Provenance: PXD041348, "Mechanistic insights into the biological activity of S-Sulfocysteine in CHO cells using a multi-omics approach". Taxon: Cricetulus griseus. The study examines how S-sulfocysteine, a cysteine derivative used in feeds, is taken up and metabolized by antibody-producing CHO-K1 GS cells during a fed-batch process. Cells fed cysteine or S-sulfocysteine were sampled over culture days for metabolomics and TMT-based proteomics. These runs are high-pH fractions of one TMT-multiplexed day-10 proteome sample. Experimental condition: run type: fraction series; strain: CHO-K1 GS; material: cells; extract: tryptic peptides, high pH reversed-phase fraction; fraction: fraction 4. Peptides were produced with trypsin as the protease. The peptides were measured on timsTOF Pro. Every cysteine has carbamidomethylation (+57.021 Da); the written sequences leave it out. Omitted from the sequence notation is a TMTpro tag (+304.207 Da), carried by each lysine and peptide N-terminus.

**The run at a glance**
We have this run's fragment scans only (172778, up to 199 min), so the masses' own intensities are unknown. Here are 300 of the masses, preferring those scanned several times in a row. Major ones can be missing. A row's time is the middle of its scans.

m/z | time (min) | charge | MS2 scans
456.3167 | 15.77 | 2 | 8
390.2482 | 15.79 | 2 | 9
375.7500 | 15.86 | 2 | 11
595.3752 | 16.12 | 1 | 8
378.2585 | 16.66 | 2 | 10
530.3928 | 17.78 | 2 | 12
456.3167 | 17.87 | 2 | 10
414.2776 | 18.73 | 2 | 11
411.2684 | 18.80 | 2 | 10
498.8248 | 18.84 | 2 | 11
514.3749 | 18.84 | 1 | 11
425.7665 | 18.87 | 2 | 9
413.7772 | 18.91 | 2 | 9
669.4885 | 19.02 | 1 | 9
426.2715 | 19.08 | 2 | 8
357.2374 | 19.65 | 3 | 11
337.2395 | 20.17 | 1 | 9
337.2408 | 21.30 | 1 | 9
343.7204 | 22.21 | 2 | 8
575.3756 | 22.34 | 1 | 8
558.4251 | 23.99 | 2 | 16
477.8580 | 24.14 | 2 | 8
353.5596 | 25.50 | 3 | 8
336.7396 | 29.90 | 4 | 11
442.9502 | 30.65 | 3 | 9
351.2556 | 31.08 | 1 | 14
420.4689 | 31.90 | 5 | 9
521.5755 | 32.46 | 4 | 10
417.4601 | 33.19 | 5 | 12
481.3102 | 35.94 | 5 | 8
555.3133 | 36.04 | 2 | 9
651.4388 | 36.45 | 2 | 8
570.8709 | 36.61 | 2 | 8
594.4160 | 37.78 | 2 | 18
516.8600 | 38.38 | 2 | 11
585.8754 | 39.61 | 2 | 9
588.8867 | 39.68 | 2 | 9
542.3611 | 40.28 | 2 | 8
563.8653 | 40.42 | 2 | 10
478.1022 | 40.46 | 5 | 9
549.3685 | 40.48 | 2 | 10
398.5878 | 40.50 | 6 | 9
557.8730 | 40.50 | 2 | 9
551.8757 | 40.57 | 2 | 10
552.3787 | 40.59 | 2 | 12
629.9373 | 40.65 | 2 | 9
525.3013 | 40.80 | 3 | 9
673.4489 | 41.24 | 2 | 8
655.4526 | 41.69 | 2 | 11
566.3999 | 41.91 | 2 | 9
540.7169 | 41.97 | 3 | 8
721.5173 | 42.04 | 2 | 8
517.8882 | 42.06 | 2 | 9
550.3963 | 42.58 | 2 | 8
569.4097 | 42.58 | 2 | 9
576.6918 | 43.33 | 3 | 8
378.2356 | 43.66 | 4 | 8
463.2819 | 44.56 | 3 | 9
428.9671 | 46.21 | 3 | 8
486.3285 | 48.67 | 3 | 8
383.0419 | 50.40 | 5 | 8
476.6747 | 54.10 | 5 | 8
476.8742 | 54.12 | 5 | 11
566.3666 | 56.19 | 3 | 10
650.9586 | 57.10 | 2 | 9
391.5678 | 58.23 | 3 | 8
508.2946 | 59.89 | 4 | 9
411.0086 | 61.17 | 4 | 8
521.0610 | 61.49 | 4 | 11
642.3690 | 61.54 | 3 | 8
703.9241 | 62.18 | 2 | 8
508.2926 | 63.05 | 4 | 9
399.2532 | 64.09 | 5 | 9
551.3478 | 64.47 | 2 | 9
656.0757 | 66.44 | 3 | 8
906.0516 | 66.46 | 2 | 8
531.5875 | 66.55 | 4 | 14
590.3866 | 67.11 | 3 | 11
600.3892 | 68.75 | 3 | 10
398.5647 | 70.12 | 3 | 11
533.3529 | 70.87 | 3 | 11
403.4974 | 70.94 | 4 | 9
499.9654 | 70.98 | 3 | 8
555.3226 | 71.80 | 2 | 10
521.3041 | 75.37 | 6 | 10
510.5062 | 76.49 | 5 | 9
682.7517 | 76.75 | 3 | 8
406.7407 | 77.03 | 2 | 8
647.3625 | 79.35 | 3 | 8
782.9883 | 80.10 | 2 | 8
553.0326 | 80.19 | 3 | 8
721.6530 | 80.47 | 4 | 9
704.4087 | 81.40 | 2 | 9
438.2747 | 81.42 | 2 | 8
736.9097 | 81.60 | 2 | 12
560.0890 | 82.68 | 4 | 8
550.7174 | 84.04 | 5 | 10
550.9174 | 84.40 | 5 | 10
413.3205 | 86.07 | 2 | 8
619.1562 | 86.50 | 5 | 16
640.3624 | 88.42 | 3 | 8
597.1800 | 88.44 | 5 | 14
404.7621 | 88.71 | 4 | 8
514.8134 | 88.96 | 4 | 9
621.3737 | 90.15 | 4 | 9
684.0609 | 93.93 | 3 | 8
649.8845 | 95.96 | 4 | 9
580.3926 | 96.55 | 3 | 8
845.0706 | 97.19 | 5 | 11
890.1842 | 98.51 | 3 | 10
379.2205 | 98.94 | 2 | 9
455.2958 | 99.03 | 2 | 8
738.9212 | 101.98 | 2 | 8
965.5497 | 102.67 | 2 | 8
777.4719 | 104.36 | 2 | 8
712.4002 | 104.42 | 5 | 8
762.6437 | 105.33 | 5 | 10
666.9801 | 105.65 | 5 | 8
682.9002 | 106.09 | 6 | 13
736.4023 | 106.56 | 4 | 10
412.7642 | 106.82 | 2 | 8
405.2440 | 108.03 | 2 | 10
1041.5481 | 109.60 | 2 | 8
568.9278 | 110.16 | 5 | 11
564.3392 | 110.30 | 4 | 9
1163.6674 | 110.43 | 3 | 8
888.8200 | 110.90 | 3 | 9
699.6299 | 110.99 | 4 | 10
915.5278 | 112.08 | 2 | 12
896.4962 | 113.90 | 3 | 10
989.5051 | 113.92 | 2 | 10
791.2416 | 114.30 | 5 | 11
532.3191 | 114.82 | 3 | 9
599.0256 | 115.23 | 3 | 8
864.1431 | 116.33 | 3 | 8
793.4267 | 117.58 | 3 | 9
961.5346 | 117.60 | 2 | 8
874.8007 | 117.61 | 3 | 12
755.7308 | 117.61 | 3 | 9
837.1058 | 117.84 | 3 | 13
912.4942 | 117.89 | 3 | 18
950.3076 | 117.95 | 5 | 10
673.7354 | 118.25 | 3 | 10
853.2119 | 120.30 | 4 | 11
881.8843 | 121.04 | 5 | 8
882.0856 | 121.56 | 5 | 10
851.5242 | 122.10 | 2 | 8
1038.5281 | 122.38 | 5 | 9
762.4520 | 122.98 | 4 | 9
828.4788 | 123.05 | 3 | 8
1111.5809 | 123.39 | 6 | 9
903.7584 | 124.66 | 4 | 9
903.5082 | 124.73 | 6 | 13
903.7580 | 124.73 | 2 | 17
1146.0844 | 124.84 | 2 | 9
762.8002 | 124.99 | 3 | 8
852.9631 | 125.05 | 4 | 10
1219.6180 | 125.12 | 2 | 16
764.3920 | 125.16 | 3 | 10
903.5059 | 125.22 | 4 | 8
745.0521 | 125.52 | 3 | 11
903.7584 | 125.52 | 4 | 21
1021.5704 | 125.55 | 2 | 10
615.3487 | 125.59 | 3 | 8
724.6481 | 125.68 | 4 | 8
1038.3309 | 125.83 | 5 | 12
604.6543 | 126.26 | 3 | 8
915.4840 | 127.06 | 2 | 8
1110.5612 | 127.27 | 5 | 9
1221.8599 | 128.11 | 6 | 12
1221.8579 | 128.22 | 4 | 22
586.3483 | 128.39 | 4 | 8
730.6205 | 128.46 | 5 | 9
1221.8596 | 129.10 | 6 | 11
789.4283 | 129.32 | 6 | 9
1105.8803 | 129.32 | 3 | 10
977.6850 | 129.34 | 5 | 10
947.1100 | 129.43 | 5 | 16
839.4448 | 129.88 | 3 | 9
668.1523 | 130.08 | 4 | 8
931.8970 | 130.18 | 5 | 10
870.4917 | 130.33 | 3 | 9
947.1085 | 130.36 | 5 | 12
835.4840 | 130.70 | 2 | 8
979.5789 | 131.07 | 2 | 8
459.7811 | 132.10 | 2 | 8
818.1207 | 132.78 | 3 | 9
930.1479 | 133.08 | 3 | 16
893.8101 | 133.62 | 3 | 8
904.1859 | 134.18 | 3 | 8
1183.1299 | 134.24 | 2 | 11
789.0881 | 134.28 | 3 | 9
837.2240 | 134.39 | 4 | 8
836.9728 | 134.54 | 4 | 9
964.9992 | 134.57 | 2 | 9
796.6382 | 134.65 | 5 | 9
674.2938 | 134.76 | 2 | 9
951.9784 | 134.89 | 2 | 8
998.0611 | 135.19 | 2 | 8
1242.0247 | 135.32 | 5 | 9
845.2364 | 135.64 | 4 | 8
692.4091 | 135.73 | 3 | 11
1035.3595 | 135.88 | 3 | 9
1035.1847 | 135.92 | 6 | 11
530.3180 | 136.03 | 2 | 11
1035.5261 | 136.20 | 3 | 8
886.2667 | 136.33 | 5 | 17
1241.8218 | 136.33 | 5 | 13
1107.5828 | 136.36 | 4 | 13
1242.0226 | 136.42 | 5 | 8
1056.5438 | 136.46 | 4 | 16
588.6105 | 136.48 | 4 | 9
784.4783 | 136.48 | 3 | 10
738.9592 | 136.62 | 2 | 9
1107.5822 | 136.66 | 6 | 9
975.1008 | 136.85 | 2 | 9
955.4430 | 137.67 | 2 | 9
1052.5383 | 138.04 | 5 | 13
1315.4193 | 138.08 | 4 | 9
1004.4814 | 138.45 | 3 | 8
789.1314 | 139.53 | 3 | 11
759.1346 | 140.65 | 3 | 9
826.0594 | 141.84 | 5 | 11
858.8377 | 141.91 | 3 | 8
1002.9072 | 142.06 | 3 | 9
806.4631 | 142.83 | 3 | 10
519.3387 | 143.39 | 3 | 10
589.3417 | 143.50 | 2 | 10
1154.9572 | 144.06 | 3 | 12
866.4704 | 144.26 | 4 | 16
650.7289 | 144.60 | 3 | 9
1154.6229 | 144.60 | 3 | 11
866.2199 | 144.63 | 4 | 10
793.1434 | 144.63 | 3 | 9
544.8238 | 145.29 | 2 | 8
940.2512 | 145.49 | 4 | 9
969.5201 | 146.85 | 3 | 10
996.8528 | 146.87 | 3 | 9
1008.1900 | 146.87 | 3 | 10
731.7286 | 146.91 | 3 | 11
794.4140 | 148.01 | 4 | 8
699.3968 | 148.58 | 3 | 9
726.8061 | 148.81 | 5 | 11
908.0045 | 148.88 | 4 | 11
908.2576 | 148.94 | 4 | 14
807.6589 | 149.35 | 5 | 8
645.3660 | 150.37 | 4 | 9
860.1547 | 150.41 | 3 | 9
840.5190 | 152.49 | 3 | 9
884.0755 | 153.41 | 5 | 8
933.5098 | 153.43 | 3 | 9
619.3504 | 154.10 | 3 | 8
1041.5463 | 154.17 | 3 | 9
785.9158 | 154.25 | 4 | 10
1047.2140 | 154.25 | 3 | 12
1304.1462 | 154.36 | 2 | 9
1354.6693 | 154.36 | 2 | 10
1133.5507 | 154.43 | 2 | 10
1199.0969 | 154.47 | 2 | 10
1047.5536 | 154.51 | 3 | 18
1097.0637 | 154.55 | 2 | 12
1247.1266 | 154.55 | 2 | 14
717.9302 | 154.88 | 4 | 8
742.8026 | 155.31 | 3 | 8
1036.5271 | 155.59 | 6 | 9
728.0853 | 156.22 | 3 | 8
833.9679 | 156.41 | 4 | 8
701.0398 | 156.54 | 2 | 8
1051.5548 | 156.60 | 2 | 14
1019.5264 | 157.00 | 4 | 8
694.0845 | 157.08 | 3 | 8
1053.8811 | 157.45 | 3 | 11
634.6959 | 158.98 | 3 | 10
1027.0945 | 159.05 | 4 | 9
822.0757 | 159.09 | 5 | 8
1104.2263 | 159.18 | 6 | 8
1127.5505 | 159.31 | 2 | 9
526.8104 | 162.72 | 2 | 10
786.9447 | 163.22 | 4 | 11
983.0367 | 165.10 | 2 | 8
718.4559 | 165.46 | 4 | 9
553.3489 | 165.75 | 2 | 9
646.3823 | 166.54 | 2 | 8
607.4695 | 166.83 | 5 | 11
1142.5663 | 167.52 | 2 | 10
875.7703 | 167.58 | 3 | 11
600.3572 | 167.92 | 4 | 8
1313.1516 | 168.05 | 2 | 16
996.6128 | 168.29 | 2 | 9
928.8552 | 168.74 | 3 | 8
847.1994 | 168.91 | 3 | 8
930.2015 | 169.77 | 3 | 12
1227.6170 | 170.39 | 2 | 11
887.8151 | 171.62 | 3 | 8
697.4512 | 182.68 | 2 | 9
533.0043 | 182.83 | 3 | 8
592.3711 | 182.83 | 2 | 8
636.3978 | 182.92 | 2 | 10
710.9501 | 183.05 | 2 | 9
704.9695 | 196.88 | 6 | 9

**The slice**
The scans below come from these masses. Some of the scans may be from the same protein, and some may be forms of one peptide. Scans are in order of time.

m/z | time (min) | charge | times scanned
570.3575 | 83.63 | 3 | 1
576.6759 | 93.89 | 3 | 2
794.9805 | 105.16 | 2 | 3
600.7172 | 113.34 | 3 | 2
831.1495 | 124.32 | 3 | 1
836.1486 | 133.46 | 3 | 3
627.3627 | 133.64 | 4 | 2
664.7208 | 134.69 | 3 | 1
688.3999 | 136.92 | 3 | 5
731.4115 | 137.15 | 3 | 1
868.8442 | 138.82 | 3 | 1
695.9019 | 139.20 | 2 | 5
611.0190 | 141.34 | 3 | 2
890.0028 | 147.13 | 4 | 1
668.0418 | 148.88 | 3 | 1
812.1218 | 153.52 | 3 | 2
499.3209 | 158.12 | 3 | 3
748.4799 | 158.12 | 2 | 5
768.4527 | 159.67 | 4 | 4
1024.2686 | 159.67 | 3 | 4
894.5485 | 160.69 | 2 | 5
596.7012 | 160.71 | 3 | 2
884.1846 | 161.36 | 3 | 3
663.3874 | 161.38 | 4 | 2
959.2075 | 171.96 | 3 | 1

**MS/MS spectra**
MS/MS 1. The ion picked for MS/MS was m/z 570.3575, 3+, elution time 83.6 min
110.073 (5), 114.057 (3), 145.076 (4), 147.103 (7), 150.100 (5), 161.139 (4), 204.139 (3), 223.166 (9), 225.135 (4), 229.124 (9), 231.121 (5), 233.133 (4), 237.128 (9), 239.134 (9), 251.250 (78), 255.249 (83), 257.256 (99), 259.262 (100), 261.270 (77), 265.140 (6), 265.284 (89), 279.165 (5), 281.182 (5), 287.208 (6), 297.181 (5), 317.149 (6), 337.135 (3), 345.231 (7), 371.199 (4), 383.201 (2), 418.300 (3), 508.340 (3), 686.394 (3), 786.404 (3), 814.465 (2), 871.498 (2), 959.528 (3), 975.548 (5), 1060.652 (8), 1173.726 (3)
Fragment ions: 418.300 = b1+, 508.340 = y2+, 814.465 = b4-NH3+, 871.498 = b5-NH3+, 975.548 = b6+
Proposed peptide: LREQGSLLGK
Confidence in the match: good
Alternative assignments: -
Source protein: Multifunctional protein CAD (Cad, A0A9J7GDP4)

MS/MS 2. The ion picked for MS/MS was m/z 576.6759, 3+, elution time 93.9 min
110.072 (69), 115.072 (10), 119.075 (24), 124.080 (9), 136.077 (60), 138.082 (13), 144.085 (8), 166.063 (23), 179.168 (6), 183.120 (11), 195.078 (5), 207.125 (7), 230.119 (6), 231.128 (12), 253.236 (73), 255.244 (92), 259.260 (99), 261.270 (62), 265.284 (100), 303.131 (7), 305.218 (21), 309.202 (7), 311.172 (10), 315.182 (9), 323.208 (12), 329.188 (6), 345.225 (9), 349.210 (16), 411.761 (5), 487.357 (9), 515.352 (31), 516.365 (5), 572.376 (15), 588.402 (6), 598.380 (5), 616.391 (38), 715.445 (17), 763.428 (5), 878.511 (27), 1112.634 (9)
Fragment ions: 110.072 = immonium H, 136.077 = immonium Y, 487.357 = a2+, 515.352 = b2+, 588.402 = a3+, 598.380 = b3-H2O+, 616.391 = b3+, 715.445 = y6+, 878.511 = y7+, 1112.634 = b7+
Proposed peptide: PITPHYVTQVIR
Confidence in the match: fair
Alternative assignments: -
Source protein: Multifunctional protein CAD (Cad, A0A9J7GDP4), if the peptide is right

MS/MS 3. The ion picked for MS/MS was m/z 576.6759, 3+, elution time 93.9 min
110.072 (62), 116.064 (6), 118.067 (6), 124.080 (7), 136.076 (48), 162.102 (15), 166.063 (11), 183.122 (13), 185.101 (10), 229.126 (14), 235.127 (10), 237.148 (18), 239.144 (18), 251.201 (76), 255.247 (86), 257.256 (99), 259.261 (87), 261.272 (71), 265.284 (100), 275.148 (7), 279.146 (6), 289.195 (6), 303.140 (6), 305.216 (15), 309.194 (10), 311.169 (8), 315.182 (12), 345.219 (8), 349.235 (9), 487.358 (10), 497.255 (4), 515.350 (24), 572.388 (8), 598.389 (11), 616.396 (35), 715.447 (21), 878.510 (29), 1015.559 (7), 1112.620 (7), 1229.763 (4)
Fragment ions: 110.072 = immonium H, 136.076 = immonium Y, 305.216 = intact tag, 487.358 = a2+, 515.350 = b2+, 598.389 = b3-H2O+, 616.396 = b3+, 715.447 = y6+, 878.510 = y7+, 1015.559 = y8+, 1112.620 = y9+
Proposed peptide: PITPHYVTQVIR
Confidence in the match: good
Alternative assignments: -
Source protein: Multifunctional protein CAD (Cad, A0A9J7GDP4)

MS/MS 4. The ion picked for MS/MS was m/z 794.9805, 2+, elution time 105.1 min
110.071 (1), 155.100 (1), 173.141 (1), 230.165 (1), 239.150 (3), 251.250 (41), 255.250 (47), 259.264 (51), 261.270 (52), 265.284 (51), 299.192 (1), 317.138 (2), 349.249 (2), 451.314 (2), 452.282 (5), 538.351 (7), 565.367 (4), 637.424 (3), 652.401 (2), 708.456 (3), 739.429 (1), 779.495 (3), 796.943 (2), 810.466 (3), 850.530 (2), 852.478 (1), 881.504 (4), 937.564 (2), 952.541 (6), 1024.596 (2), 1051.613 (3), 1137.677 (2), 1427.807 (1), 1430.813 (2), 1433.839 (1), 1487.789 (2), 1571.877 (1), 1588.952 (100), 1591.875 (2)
Fragment ions: 452.282 = b1+, 538.351 = y2+, 565.367 = b2+, 637.424 = y3+, 652.401 = b3+, 708.456 = y4+, 739.429 = b4+, 779.495 = y5+, 810.466 = b5+, 850.530 = y6+, 881.504 = b6+, 937.564 = y7+, 952.541 = b7+, 1024.596 = y8+, 1051.613 = b8+, 1137.677 = y9+, 1588.952 = p+
Proposed peptide: FLSSAAAVSK
Confidence in the match: good
Alternative assignments: -
Source protein: Multifunctional protein CAD (Cad, A0A9J7GDP4)

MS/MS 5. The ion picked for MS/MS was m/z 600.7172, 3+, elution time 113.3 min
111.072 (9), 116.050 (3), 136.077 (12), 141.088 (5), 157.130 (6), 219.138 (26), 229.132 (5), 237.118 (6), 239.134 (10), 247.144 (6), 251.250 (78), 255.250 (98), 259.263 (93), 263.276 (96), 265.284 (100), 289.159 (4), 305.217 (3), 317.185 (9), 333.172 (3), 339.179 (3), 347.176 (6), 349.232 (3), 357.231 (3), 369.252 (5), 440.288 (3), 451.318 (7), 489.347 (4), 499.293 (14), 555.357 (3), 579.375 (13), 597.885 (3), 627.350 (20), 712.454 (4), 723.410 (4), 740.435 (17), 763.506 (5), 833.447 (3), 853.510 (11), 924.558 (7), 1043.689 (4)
Fragment ions: 451.318 = y1+, 499.293 = b2+, 579.375 = y3+, 627.350 = b3+, 723.410 = b4-NH3+, 740.435 = b4+, 763.506 = y5+, 853.510 = b5+, 924.558 = b6+
Proposed peptide: GHQLLALAIGAK
Confidence in the match: good
Alternative assignments: -
Source protein: Multifunctional protein CAD (Cad, A0A9J7GDP4)

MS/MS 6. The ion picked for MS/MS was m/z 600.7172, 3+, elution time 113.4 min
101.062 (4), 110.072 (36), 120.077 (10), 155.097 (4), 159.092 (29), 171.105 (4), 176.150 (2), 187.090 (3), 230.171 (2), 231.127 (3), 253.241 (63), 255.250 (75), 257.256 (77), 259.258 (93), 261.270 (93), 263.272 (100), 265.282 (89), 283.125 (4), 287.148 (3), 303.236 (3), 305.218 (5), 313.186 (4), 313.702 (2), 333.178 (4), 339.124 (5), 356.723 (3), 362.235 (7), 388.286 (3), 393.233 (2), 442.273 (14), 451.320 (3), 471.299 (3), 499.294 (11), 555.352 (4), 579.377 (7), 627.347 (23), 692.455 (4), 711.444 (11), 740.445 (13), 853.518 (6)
The same precursor as scan 5 and at about the same time. Shared peaks include scan 5's b2+, b3+, b4+, b5+, y1+ and y3+.
Fragment ions: 110.072 = immonium H, 362.235 = b1+, 451.320 = y1+, 471.299 = a2+, 499.294 = b2+, 579.377 = y3+, 627.347 = b3+, 692.455 = y4+, 711.444 = y11-NH3++, 740.445 = b4+, 853.518 = b5+
Proposed peptide: GHQLLALAIGAK
Confidence in the match: good
Alternative assignments: -
Source protein: Multifunctional protein CAD (Cad, A0A9J7GDP4)

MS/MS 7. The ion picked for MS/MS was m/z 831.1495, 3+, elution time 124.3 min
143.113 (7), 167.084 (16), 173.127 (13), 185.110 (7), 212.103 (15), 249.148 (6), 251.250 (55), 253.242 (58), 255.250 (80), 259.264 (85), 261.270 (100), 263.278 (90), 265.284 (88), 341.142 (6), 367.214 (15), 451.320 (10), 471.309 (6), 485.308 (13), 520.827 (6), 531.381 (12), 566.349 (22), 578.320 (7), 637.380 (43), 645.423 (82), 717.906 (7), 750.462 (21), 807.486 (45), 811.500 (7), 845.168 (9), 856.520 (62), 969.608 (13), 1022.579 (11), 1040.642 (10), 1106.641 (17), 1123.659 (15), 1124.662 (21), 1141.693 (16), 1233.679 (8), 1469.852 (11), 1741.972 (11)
Fragment ions: 451.320 = y1+, 531.381 = b2+, 566.349 = y2+, 637.380 = y3+, 645.423 = b3+, 750.462 = y4+, 807.486 = y5+, 856.520 = b5+, 969.608 = b6+, 1022.579 = y7+, 1040.642 = b7+, 1124.662 = b8-NH3+, 1141.693 = b8+, 1233.679 = y9-H2O+, 1469.852 = b11+, 1741.972 = b14+
Proposed peptide: LINPNIATVQTSQGLADK
Confidence in the match: firm
Alternative assignments: -
Source protein: Multifunctional protein CAD (Cad, A0A9J7GDP4)

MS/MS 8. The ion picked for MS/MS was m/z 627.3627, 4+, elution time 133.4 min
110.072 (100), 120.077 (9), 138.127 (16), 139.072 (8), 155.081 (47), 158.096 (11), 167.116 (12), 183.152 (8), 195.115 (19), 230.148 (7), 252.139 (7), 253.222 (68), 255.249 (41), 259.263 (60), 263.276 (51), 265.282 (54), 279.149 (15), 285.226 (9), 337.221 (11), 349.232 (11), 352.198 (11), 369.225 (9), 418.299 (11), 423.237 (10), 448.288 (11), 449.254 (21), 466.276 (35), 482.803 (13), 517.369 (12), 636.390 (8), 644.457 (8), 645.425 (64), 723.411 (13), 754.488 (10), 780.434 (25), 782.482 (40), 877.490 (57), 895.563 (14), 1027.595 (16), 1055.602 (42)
Fragment ions: 110.072 = immonium H, 155.081 = int PG, 167.116 = int PP-CO, 195.115 = int PP, 352.198 = y3-NH3+, 369.225 = y3+, 418.299 = b1+, 448.288 = b5++, 449.254 = y4-NH3+, 466.276 = y4+, 517.369 = b2+, 636.390 = y6+, 645.425 = b3+, 723.411 = y7+, 754.488 = a4+, 780.434 = y8+, 782.482 = b4+, 877.490 = y9+, 895.563 = b5+, 1055.602 = b6+
Proposed peptide: LVQHLCPPGLPIPGSGLPPPR
Confidence in the match: firm
Alternative assignments: -
Source protein: Multifunctional protein CAD (Cad, A0A9J7GDP4)

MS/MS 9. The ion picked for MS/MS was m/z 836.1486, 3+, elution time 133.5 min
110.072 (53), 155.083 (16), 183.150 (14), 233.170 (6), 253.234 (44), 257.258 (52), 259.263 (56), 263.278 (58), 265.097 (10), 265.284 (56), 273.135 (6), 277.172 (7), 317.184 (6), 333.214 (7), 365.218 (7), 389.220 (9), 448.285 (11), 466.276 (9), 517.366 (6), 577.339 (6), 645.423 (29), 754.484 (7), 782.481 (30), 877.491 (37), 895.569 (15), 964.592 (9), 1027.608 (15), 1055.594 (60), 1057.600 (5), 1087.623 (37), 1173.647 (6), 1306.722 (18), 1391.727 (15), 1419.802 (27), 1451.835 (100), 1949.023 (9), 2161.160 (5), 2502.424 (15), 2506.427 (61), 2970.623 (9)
Same neutral mass as scan 8, in a different charge state and at about the same time. Recurring here: scan 8's b2+, b3+, b4+, b5+, b5++, b6+, y4+ and y9+.
Fragment ions: 110.072 = immonium H, 365.218 = int PPGL, 448.285 = b5++, 466.276 = y4+, 517.366 = b2+, 645.423 = b3+, 754.484 = a4+, 782.481 = b4+, 877.491 = y9+, 895.569 = b5+, 1027.608 = a6+, 1055.594 = b6+, 1087.623 = y11+, 1306.722 = b9+, 1419.802 = b10+, 1451.835 = y15+, 2506.427 = p+
Proposed peptide: LVQHLCPPGLPIPGSGLPPPR
Confidence in the match: good
Alternative assignments: -
Source protein: Multifunctional protein CAD (Cad, A0A9J7GDP4)

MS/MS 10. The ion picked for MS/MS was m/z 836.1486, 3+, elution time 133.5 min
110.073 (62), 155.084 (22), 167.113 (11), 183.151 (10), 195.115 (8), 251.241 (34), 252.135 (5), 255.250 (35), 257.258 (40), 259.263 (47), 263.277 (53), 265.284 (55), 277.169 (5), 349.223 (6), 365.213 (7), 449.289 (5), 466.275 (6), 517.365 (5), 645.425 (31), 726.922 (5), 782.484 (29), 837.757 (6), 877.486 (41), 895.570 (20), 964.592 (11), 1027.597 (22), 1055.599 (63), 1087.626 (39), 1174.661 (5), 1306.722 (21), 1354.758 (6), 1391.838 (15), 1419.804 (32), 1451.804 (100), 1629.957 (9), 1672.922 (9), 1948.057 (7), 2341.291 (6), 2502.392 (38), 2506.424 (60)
The same precursor as scan 9 and at about the same time. The peaks in common include that scan's b4+, b5+, b6+, b9+, b10+, y4+, y9+ and y11+.
Fragment ions: 110.073 = immonium H, 252.135 = int PPG, 466.275 = y4+, 517.365 = b2+, 645.425 = b3+, 782.484 = b4+, 877.486 = y9+, 895.570 = b5+, 1027.597 = a6+, 1055.599 = b6+, 1087.626 = y11+, 1306.722 = b9+, 1419.804 = b10+, 1629.957 = b12+, 2506.424 = p+
Proposed peptide: LVQHLCPPGLPIPGSGLPPPR
Confidence in the match: firm
Alternative assignments: -
Source protein: Multifunctional protein CAD (Cad, A0A9J7GDP4)

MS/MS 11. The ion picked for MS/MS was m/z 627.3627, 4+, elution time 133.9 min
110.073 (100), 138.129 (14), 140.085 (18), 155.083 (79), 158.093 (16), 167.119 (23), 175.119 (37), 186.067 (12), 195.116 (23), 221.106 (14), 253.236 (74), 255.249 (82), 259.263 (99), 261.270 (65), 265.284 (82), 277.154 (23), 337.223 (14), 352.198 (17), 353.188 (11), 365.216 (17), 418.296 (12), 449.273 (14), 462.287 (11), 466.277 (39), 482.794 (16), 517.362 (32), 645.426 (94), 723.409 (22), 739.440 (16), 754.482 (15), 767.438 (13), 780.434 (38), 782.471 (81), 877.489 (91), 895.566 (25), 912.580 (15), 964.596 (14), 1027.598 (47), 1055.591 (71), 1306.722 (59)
The same precursor as scan 8 and at about the same time. Recurring here: scan 8's b3+, b4+, b5+, b6+, y4+, y7+, y8+ and y9+.
Fragment ions: 110.073 = immonium H, 158.093 = y1-NH3+, 175.119 = y1+, 352.198 = y3-NH3+, 365.216 = int PPGL, 418.296 = b1+, 466.277 = y4+, 517.362 = b2+, 645.426 = b3+, 723.409 = y7+, 754.482 = a4+, 780.434 = y8+, 782.471 = b4+, 877.489 = y9+, 895.566 = b5+, 1027.598 = a6+, 1055.591 = b6+, 1306.722 = b9+
Proposed peptide: LVQHLCPPGLPIPGSGLPPPR
Confidence in the match: firm
Alternative assignments: -
Source protein: Multifunctional protein CAD (Cad, A0A9J7GDP4)

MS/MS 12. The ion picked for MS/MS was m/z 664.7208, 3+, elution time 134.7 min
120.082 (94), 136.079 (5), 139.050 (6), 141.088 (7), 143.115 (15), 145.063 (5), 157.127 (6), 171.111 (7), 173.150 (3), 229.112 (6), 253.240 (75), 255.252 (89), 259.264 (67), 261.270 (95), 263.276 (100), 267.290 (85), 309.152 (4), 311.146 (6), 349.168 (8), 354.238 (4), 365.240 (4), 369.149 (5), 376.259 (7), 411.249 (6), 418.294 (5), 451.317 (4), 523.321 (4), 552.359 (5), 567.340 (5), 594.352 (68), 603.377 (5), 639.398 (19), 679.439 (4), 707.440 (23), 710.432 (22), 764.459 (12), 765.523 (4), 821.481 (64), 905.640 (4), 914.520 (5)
Fragment ions: 120.082 = immonium F, 451.317 = y1+, 523.321 = b2+, 552.359 = y2+, 594.352 = b3+, 639.398 = y3+, 679.439 = a4+, 707.440 = b4+, 710.432 = y4+, 764.459 = b5+, 821.481 = b6+, 914.520 = y6+
Proposed peptide: AFALGGLGSGFASTK
Confidence in the match: firm
Alternative assignments: -
Source protein: Multifunctional protein CAD (Cad, A0A9J7GDP4)

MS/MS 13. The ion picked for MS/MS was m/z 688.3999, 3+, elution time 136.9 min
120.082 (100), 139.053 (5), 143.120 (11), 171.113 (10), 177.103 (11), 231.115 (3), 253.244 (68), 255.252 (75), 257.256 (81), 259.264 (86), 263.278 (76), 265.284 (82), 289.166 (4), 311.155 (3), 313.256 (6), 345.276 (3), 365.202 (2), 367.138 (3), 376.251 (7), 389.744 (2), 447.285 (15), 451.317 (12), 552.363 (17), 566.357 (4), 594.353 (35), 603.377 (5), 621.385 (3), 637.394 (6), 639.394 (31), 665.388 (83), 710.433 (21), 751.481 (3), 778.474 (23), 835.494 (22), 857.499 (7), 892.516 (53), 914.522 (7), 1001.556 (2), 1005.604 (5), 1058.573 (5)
Compared with scan 12, the neutral mass is about 71.04 Da heavier. The peaks in common include scan 12's y1+, y2+, y3+, y4+ and y6+. Shifted by that mass: scan 12's b2+ to 594.353 (b3+ here), b3+ to 665.388 (b4+ here), b4+ to 778.474 (b5+ here), b5+ to 835.494 (b6+ here), b6+ to 892.516 (b7+ here).
Fragment ions: 120.082 = immonium F, 171.113 = int LG, 376.251 = b1+, 447.285 = b2+, 451.317 = y1+, 552.363 = y2+, 566.357 = a3+, 594.353 = b3+, 621.385 = y3-H2O+, 637.394 = a4+, 639.394 = y3+, 665.388 = b4+, 710.433 = y4+, 778.474 = b5+, 835.494 = b6+, 857.499 = y5+, 892.516 = b7+, 914.522 = y6+, 1001.556 = y7+, 1005.604 = b8+, 1058.573 = y8+
Proposed peptide: AAFALGGLGSGFASTK
Confidence in the match: firm
Alternative assignments: -
Source protein: Multifunctional protein CAD (Cad, A0A9J7GDP4)

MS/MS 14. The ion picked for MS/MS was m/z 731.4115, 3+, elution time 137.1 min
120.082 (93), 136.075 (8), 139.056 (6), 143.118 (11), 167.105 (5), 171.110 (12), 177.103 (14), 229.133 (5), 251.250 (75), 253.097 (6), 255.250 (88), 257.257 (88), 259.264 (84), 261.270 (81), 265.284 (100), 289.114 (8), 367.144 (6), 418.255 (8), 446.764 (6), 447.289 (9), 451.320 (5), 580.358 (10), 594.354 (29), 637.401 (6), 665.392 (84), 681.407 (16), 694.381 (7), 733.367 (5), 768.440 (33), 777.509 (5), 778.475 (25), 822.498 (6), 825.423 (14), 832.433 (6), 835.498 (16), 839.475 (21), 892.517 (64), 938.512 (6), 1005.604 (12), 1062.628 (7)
Relative to scan 13, this peptide measures about 129.03 Da heavier. Recurring here: that scan's b2+, b3+, b4+, b5+, b6+, b7+ and b8+. Shifted by that mass: that scan's y1+ to 580.358 (y2+ here), y2+ to 681.407 (y3+ here), y3+ to 768.440 (y4+ here), y4+ to 839.475 (y5+ here).
Fragment ions: 120.082 = immonium F, 447.289 = b2+, 580.358 = y2+, 594.354 = b3+, 637.401 = a4+, 665.392 = b4+, 681.407 = y3+, 768.440 = y4+, 778.475 = b5+, 835.498 = b6+, 839.475 = y5+, 892.517 = b7+, 1005.604 = b8+, 1062.628 = b9+
Proposed peptide: AAFALGGLGSGFASTKE
Confidence in the match: firm
Alternative assignments: -
Source protein: Multifunctional protein CAD (Cad, A0A9J7GDP4)

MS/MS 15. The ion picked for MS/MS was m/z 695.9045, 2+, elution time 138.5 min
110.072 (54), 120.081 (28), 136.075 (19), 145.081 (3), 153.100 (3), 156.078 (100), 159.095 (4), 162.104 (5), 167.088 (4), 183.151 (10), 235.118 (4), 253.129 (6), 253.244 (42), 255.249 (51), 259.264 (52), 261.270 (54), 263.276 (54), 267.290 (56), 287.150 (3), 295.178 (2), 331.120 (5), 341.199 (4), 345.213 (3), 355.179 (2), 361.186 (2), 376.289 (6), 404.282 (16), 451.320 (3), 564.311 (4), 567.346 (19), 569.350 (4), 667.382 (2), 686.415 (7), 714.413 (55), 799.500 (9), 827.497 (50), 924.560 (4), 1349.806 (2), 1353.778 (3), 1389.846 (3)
Fragment ions: 110.072 = immonium H, 120.081 = immonium F, 136.075 = immonium Y, 156.078 = y1+, 235.118 = y2-H2O+, 253.129 = y2+, 376.289 = a1+, 404.282 = b1+, 564.311 = y5+, 567.346 = b2+, 686.415 = a3+, 714.413 = b3+, 799.500 = a4+, 827.497 = b4+
Proposed peptide: VYFLPITPH
Confidence in the match: firm
Alternative assignments: -
Source protein: Multifunctional protein CAD (Cad, A0A9J7GDP4)

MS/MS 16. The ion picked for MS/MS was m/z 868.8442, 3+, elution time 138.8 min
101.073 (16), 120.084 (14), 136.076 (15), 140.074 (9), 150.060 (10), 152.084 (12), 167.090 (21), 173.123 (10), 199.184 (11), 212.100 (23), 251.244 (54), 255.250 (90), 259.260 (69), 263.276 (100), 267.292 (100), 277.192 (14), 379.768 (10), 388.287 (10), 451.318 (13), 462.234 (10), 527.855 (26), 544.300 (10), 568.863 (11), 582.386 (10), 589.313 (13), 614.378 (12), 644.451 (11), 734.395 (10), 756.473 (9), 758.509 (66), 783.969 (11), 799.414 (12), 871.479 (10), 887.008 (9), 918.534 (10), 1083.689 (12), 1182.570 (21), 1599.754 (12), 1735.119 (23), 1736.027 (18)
Fragment ions: 451.318 = y1+, 758.509 = b4+, 918.534 = y6-NH3+
Proposed peptide: LLINPNIATVQTSQGLADK
Confidence in the match: tentative
Alternative assignments: -
Source protein: Multifunctional protein CAD (Cad, A0A9J7GDP4), if the peptide is right

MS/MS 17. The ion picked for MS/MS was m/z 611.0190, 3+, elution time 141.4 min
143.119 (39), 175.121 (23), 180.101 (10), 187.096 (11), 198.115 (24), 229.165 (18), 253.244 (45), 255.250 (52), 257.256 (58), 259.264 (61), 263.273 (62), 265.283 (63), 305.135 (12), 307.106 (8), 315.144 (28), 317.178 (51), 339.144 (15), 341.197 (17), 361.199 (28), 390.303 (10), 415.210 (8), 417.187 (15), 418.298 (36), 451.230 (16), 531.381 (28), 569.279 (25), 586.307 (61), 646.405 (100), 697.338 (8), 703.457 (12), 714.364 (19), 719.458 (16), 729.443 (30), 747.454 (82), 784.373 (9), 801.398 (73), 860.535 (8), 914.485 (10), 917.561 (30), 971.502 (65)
Fragment ions: 175.121 = y1+, 315.144 = int QW, 361.199 = y2+, 390.303 = a1+, 418.298 = b1+, 531.381 = b2+, 569.279 = y4-NH3+, 586.307 = y4+, 646.405 = b3+, 697.338 = y5-NH3+, 714.364 = y5+, 719.458 = a4+, 729.443 = b4-H2O+, 747.454 = b4+, 784.373 = y6-NH3+, 801.398 = y6+, 860.535 = b5+, 914.485 = y7+, 917.561 = b6+, 971.502 = y8+
Proposed peptide: LLDTIGISQPQWR
Confidence in the match: firm
Alternative assignments: -
Source protein: Multifunctional protein CAD (Cad, A0A9J7GDP4)

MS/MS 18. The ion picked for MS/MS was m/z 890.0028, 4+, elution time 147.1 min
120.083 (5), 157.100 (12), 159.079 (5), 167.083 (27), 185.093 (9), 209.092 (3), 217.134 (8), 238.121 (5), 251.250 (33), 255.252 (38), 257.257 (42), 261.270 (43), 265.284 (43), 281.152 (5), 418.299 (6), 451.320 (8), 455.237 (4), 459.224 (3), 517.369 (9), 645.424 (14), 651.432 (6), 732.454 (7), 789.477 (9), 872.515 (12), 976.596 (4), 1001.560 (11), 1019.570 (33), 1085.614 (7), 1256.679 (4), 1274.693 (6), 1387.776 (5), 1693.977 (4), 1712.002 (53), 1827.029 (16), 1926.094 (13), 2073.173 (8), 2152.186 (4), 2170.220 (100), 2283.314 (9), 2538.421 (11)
Fragment ions: 120.083 = immonium F, 167.083 = int PS-H2O, 185.093 = int PS, 418.299 = b1+, 451.320 = y1+, 455.237 = int PNSR, 459.224 = int PFVD, 517.369 = b2+, 645.424 = b3+, 651.432 = y3+, 732.454 = b4+, 789.477 = b5+, 872.515 = b6-H2O+, 976.596 = y6+, 1001.560 = b7-H2O+, 1019.570 = b7+, 1085.614 = y17++, 1256.679 = b10-H2O+, 1274.693 = b10+, 1387.776 = b11+, 1693.977 = y13-H2O+, 1712.002 = y13+, 1827.029 = y14+, 1926.094 = y15+, 2073.173 = y16+, 2152.186 = y17-H2O+, 2170.220 = y17+, 2283.314 = y18+, 2538.421 = y21+
Proposed peptide: LVQSGTEPSALPFVDPNSRPLAPEVSIK
Confidence in the match: firm
Alternative assignments: -
Source protein: Multifunctional protein CAD (Cad, A0A9J7GDP4)

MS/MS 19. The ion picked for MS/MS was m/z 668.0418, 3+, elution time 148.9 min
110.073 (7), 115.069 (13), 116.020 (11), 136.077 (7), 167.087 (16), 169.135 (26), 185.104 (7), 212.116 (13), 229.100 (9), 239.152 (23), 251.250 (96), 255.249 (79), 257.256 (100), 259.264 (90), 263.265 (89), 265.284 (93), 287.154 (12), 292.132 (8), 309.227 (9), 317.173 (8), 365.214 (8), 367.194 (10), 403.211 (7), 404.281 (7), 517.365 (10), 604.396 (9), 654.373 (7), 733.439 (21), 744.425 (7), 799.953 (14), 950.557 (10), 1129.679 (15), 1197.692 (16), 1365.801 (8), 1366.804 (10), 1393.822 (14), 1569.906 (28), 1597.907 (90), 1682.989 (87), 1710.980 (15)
Fragment ions: 292.132 = y2+, 404.281 = b1+, 517.365 = b2+, 604.396 = b3+, 733.439 = b4+, 1197.692 = b8+, 1569.906 = a12+, 1597.907 = b12+, 1682.989 = a13+, 1710.980 = b13+
Proposed peptide: VLSEPNPRPVFGICL
Confidence in the match: firm
Alternative assignments: -
Source protein: Multifunctional protein CAD (Cad, A0A9J7GDP4)

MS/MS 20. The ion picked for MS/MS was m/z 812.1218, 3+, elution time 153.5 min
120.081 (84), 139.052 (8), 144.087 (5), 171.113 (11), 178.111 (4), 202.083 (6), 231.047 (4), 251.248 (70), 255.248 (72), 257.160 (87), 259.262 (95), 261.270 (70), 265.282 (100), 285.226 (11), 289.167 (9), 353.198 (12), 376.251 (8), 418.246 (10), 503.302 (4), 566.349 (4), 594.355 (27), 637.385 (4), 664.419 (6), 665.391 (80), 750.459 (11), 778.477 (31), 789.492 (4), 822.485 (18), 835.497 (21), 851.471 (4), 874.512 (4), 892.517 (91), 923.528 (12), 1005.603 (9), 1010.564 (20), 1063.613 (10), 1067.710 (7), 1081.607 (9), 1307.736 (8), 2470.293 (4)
Compared with scan 14, the neutral mass is about 242.13 Da heavier. Shared peaks include scan 14's b3+, b4+, b5+, b6+, b7+ and b8+. Shifted by that mass: scan 14's y2+ to 822.485 (y4+ here), y3+ to 923.528 (y5+ here), y4+ to 1010.564 (y6+ here), y5+ to 1081.607 (y7+ here).
Fragment ions: 120.081 = immonium F, 171.113 = int LG, 202.083 = int GSG, 376.251 = b1+, 594.355 = b3+, 665.391 = b4+, 778.477 = b5+, 822.485 = y4+, 835.497 = b6+, 874.512 = b7-H2O+, 892.517 = b7+, 923.528 = y5+, 1005.603 = b8+, 1010.564 = y6+, 1081.607 = y7+
Proposed peptide: AAFALGGLGSGFASTKEEL
Confidence in the match: firm
Alternative assignments: -
Source protein: Multifunctional protein CAD (Cad, A0A9J7GDP4)

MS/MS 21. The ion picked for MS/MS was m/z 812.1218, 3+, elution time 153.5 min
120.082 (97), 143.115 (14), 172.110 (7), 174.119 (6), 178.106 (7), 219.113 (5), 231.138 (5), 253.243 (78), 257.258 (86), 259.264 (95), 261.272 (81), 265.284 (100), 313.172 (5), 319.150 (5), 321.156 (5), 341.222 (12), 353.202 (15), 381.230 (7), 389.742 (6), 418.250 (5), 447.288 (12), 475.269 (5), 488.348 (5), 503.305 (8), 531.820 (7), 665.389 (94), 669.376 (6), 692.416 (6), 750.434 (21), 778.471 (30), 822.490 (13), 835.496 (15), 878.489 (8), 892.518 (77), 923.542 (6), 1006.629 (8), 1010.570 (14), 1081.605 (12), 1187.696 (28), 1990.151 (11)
Same precursor as scan 20 and at about the same time. The peaks in common include that scan's b4+, b5+, b6+, b7+, y4+, y5+, y6+ and y7+.
Fragment ions: 120.082 = immonium F, 447.288 = b2+, 665.389 = b4+, 750.434 = int STKE, 778.471 = b5+, 822.490 = y4+, 835.496 = b6+, 892.518 = b7+, 923.542 = y5+, 1010.570 = y6+, 1081.605 = y7+
Proposed peptide: AAFALGGLGSGFASTKEEL
Confidence in the match: firm
Alternative assignments: -
Source protein: Multifunctional protein CAD (Cad, A0A9J7GDP4)

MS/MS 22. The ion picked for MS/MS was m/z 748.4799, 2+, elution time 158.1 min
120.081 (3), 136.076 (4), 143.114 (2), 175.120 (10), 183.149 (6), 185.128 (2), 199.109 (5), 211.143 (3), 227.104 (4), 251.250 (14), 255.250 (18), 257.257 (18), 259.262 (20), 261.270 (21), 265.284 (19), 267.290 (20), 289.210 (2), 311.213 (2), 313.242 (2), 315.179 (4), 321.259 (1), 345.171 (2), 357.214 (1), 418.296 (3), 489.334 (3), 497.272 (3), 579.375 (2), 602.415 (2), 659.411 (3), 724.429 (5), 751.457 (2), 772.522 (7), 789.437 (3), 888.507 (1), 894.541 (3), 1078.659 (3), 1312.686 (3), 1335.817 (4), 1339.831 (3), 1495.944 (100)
Fragment ions: 175.120 = y1+, 418.296 = b1+, 489.334 = b2+, 497.272 = y4-NH3+, 602.415 = b3+, 724.429 = y6+, 772.522 = b5+, 894.541 = y8+, 1078.659 = y10+, 1495.944 = p+
Proposed peptide: LALGIPLPELR
Confidence in the match: good
Alternative assignments: -
Source protein: Multifunctional protein CAD (Cad, A0A9J7GDP4)

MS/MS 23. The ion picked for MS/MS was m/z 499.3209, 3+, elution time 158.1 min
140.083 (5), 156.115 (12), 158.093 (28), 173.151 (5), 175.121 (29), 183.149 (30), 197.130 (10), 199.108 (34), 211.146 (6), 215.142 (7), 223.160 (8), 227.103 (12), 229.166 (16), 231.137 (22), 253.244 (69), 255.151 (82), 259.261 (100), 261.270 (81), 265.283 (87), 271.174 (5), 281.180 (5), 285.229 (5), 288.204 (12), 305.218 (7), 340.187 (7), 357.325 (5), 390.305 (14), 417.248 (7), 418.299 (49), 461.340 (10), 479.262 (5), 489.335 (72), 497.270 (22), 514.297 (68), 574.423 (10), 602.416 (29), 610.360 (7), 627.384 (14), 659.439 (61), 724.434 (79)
The same neutral mass as scan 22, in a different charge state and at about the same time. Recurring here: that scan's b1+, b2+, b3+, y1+ and y6+.
Fragment ions: 158.093 = y1-NH3+, 175.121 = y1+, 183.149 = int IP-CO, 199.108 = int PE-CO, 211.146 = int IP, 227.103 = int PE, 271.174 = y2-NH3+, 288.204 = y2+, 340.187 = int LPE, 390.305 = a1+, 417.248 = y3+, 418.299 = b1+, 461.340 = a2+, 489.335 = b2+, 497.270 = y4-NH3+, 514.297 = y4+, 574.423 = a3+, 602.416 = b3+, 610.360 = y5-NH3+, 627.384 = y5+, 659.439 = b4+, 724.434 = y6+
Proposed peptide: LALGIPLPELR
Confidence in the match: firm
Alternative assignments: -
Source protein: Multifunctional protein CAD (Cad, A0A9J7GDP4)

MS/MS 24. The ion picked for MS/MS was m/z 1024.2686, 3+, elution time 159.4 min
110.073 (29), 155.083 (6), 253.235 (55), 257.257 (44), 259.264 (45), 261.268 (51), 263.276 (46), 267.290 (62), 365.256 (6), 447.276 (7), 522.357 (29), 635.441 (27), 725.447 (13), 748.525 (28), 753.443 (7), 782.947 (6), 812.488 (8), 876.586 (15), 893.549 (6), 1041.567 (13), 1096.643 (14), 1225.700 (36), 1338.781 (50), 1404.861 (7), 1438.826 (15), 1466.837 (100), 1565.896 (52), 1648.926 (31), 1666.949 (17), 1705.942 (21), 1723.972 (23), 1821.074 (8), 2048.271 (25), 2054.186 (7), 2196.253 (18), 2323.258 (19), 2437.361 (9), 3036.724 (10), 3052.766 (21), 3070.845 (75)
Fragment ions: 110.073 = immonium H, 155.083 = int GP, 447.276 = b6-H2O++, 522.357 = y2+, 635.441 = y3+, 748.525 = y4+, 753.443 = y11++, 812.488 = b5+, 876.586 = y5+, 893.549 = b6-H2O+, 1041.567 = b17++, 1096.643 = b8+, 1225.700 = b9+, 1338.781 = b10+, 1404.861 = y10+, 1438.826 = a11+, 1466.837 = b11+, 1565.896 = b12+, 1648.926 = b13-H2O+, 1666.949 = b13+, 1705.942 = b14-H2O+, 1723.972 = b14+, 2323.258 = b19+
Proposed peptide: AIVHSVGQELQVTGPFNLQLIAK
Confidence in the match: firm
Alternative assignments: -
Source protein: Multifunctional protein CAD (Cad, A0A9J7GDP4)

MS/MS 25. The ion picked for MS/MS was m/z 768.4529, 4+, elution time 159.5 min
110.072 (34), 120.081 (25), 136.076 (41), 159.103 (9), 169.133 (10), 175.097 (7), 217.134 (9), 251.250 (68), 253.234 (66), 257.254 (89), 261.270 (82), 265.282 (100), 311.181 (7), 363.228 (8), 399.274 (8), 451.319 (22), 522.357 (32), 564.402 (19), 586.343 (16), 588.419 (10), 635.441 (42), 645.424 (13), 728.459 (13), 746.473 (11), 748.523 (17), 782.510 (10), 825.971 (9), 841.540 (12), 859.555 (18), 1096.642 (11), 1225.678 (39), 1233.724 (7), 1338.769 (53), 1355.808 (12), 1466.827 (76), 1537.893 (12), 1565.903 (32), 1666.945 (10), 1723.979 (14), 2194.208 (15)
The same neutral mass as scan 24, in a different charge state and at about the same time. Shared peaks include that scan's b10+, b11+, b12+, b13+, b14+, y2+, y3+ and y4+.
Fragment ions: 110.072 = immonium H, 120.081 = immonium F, 451.319 = y1+, 522.357 = y2+, 635.441 = y3+, 748.523 = y4+, 859.555 = y5-NH3+, 1096.642 = b8+, 1225.678 = b9+, 1338.769 = b10+, 1466.827 = b11+, 1537.893 = a12+, 1565.903 = b12+, 1666.945 = b13+, 1723.979 = b14+
Proposed peptide: AIVHSVGQELQVTGPFNLQLIAK
Confidence in the match: firm
Alternative assignments: -
Source protein: Multifunctional protein CAD (Cad, A0A9J7GDP4)

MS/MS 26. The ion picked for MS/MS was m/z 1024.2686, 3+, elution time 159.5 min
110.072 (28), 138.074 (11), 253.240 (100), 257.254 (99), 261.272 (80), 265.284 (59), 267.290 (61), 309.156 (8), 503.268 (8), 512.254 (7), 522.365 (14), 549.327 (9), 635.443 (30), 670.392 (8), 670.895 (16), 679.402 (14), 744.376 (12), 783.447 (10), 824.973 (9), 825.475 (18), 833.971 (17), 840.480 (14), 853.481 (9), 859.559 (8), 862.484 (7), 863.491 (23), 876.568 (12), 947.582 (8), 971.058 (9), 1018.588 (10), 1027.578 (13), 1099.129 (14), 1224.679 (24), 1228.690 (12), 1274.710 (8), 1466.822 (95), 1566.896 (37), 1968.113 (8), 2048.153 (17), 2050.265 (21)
Same precursor as scan 24 and at about the same time. Recurring here: that scan's b11+, y2+, y3+ and y5+.
Fragment ions: 110.072 = immonium H, 522.365 = y2+, 635.443 = y3+, 783.447 = b12++, 824.973 = b13-H2O++, 825.475 = b13-NH3++, 833.971 = b13++, 853.481 = b14-H2O++, 859.559 = y5-NH3+, 862.484 = b14++, 876.568 = y5+, 1018.588 = p-NH3+++, 1466.822 = b11+, 1968.113 = b16+
Proposed peptide: AIVHSVGQELQVTGPFNLQLIAK
Confidence in the match: good
Alternative assignments: -
Source protein: Multifunctional protein CAD (Cad, A0A9J7GDP4)

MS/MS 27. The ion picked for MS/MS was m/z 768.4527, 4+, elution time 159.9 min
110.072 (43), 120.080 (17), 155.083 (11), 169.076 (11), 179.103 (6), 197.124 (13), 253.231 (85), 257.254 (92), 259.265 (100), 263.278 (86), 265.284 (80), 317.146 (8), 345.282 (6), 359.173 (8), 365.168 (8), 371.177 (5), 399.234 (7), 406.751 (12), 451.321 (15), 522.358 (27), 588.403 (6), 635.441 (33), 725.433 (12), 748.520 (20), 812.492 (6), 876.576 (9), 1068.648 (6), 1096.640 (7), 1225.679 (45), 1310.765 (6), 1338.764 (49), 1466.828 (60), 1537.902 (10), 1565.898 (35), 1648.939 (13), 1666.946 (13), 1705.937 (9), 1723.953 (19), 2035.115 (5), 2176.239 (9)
The same precursor as scan 25 and at about the same time. Shared peaks include that scan's b11+, b12+, b13+, b14+, y1+, y2+, y3+ and y4+.
Fragment ions: 110.072 = immonium H, 120.080 = immonium F, 155.083 = int GP, 359.173 = int PFN, 406.751 = b5++, 451.321 = y1+, 522.358 = y2+, 588.403 = b3+, 635.441 = y3+, 748.520 = y4+, 812.492 = b5+, 876.576 = y5+, 1068.648 = a8+, 1096.640 = b8+, 1225.679 = b9+, 1310.765 = a10+, 1338.764 = b10+, 1466.828 = b11+, 1537.902 = a12+, 1565.898 = b12+, 1648.939 = b13-H2O+, 1666.946 = b13+, 1705.937 = b14-H2O+, 1723.953 = b14+
Proposed peptide: AIVHSVGQELQVTGPFNLQLIAK
Confidence in the match: firm
Alternative assignments: -
Source protein: Multifunctional protein CAD (Cad, A0A9J7GDP4)

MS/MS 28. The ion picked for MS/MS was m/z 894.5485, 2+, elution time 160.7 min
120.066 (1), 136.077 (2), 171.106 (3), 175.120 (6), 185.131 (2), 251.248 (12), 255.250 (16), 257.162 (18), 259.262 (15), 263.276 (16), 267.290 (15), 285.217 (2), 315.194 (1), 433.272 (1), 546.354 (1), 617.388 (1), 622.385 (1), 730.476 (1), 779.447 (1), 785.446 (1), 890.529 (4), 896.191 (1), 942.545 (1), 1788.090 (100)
Fragment ions: 175.120 = y1+, 257.162 = y2-NH3+, 433.272 = b1+, 546.354 = b2+, 617.388 = b3+, 730.476 = b4+, 1788.090 = p+
Proposed peptide: QIALAVLSTELAVR
Confidence in the match: good
Alternative assignments: -
Source protein: Multifunctional protein CAD (Cad, A0A9J7GDP4)

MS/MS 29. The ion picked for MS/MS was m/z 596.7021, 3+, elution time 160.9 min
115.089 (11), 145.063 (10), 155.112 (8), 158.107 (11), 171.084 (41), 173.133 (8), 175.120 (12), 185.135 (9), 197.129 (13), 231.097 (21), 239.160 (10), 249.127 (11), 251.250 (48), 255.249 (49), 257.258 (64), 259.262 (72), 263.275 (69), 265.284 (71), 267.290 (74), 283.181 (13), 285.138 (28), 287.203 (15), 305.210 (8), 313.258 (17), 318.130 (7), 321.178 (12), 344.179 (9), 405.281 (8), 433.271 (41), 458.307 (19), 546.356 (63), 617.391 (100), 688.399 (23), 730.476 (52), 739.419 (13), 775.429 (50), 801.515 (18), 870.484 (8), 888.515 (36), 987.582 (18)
The same neutral mass as scan 28, in a different charge state and at about the same time. The peaks in common include that scan's b1+, b2+, b3+, b4+ and y1+.
Fragment ions: 175.120 = y1+, 318.130 = int STE, 344.179 = int TEL, 405.281 = a1+, 433.271 = b1+, 458.307 = y4+, 546.356 = b2+, 617.391 = b3+, 688.399 = y6+, 730.476 = b4+, 775.429 = y7+, 801.515 = b5+, 888.515 = y8+, 987.582 = y9+
Proposed peptide: QIALAVLSTELAVR
Confidence in the match: firm
Alternative assignments: -
Source protein: Multifunctional protein CAD (Cad, A0A9J7GDP4)

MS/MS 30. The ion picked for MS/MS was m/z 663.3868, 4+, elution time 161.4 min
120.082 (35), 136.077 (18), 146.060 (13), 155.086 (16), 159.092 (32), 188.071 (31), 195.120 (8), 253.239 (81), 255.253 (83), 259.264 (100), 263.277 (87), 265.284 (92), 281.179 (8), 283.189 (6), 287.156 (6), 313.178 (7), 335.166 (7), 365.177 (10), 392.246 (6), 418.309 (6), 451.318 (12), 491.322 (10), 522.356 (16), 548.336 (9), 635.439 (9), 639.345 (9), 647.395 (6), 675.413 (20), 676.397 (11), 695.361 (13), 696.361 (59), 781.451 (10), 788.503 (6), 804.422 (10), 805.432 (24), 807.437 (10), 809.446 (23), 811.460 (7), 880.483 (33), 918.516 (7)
Compared with scan 27, the neutral mass is about 420.26 Da lighter. Recurring here: scan 27's y1+, y2+ and y3+. Moved by the same mass: scan 27's b9+ to 805.432 (b5+ here), b10+ to 918.516 (b6+ here).
Fragment ions: 120.082 = immonium F, 392.246 = b1+, 451.318 = y1+, 491.322 = b2+, 522.356 = y2+, 548.336 = b3+, 635.439 = y3+, 676.397 = b4+, 805.432 = b5+, 918.516 = b6+
Proposed peptide: SVGQELQVTGPFNLQLIAK
Confidence in the match: good
Alternative assignments: -
Source protein: Multifunctional protein CAD (Cad, A0A9J7GDP4)

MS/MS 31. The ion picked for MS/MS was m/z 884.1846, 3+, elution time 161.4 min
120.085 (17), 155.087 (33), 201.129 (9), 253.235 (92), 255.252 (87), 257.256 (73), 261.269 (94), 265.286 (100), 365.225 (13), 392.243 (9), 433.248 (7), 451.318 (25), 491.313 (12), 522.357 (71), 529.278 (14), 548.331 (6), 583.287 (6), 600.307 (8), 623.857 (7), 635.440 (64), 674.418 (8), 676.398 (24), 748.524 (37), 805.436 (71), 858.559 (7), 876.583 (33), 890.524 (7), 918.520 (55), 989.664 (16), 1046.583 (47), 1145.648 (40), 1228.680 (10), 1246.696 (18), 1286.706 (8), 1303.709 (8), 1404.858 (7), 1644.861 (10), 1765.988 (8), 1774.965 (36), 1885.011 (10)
Same neutral mass as scan 30, at another charge and at about the same time. The peaks in common include that scan's b2+, b3+, b4+, b5+, b6+, y1+, y2+ and y3+.
Fragment ions: 392.243 = b1+, 451.318 = y1+, 491.313 = b2+, 522.357 = y2+, 548.331 = b3+, 635.440 = y3+, 674.418 = y9++, 676.398 = b4+, 748.524 = y4+, 805.436 = b5+, 876.583 = y5+, 890.524 = a6+, 918.520 = b6+, 989.664 = y6+, 1046.583 = b7+, 1145.648 = b8+, 1228.680 = b9-H2O+, 1246.696 = b9+, 1303.709 = b10+, 1404.858 = y10+, 1644.861 = b13-NH3+, 1774.965 = b14+, 1885.011 = b15-H2O+
Proposed peptide: SVGQELQVTGPFNLQLIAK
Confidence in the match: firm
Alternative assignments: -
Source protein: Multifunctional protein CAD (Cad, A0A9J7GDP4)

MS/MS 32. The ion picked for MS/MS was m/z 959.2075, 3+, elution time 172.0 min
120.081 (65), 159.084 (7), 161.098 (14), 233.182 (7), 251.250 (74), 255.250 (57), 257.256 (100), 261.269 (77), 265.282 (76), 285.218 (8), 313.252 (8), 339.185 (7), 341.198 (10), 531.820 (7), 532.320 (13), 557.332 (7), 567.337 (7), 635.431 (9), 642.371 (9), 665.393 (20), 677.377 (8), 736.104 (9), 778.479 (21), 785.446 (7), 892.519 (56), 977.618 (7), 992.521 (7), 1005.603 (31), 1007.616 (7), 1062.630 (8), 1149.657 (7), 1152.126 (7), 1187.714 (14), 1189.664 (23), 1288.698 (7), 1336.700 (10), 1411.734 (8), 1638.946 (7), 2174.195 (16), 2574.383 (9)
Compared with scan 20, the neutral mass is about 441.26 Da heavier. Shared peaks include scan 20's b4+, b5+, b7+ and b8+.
Fragment ions: 120.081 = immonium F, 665.393 = b4+, 778.479 = b5+, 892.519 = b7+, 1005.603 = b8+, 1062.630 = b9+, 1149.657 = b10+, 1152.126 = b18++, 2174.195 = b17+, 2574.383 = b21+
Proposed peptide: AAFALGGLGSGFASTKEELSALVA
Confidence in the match: good
Alternative assignments: -
Source protein: Multifunctional protein CAD (Cad, A0A9J7GDP4)

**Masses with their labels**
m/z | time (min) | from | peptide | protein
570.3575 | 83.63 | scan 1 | LREQGSLLGK | Cad
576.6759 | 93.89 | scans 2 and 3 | PITPHYVTQVIR | Cad
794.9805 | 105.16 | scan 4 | FLSSAAAVSK | Cad
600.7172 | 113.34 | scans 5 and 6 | GHQLLALAIGAK | Cad
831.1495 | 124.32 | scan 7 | LINPNIATVQTSQGLADK | Cad
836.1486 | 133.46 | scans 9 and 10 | LVQHLCPPGLPIPGSGLPPPR | Cad
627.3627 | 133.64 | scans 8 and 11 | LVQHLCPPGLPIPGSGLPPPR | Cad
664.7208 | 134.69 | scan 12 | AFALGGLGSGFASTK | Cad
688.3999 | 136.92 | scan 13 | AAFALGGLGSGFASTK | Cad
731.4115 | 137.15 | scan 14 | AAFALGGLGSGFASTKE | Cad
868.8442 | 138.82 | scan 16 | LLINPNIATVQTSQGLADK (uncertain) | Cad, if the peptide is right
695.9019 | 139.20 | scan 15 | VYFLPITPH | Cad
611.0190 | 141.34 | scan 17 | LLDTIGISQPQWR | Cad
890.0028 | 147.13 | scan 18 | LVQSGTEPSALPFVDPNSRPLAPEVSIK | Cad
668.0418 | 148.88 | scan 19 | VLSEPNPRPVFGICL | Cad
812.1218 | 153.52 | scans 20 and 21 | AAFALGGLGSGFASTKEEL | Cad
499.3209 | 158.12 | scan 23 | LALGIPLPELR | Cad
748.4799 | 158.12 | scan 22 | LALGIPLPELR | Cad
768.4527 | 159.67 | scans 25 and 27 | AIVHSVGQELQVTGPFNLQLIAK | Cad
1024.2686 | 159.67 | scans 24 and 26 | AIVHSVGQELQVTGPFNLQLIAK | Cad
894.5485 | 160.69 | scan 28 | QIALAVLSTELAVR | Cad
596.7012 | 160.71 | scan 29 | QIALAVLSTELAVR | Cad
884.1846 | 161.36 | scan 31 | SVGQELQVTGPFNLQLIAK | Cad
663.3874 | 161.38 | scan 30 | SVGQELQVTGPFNLQLIAK | Cad
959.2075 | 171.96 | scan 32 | AAFALGGLGSGFASTKEELSALVA | Cad

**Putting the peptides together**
- Scans 1, 3, 4, 5, 6, 7, 8, 9, 10, 11, 12, 13, 14, 15, 17, 18, 19, 20, 21, 22, 23, 24, 25, 26, 27, 28, 29, 30, 31 and 32: 19 peptides of Multifunctional protein CAD (Cad, A0A9J7GDP4). These scans cover residues 128-165, 239-265, 374-394, 432-465, 556-579, 709-719, 875-888, 1054-1066, 1110-1119 and 1184-1206 of its 2242 residues. Scans 2 and 16 may belong here too.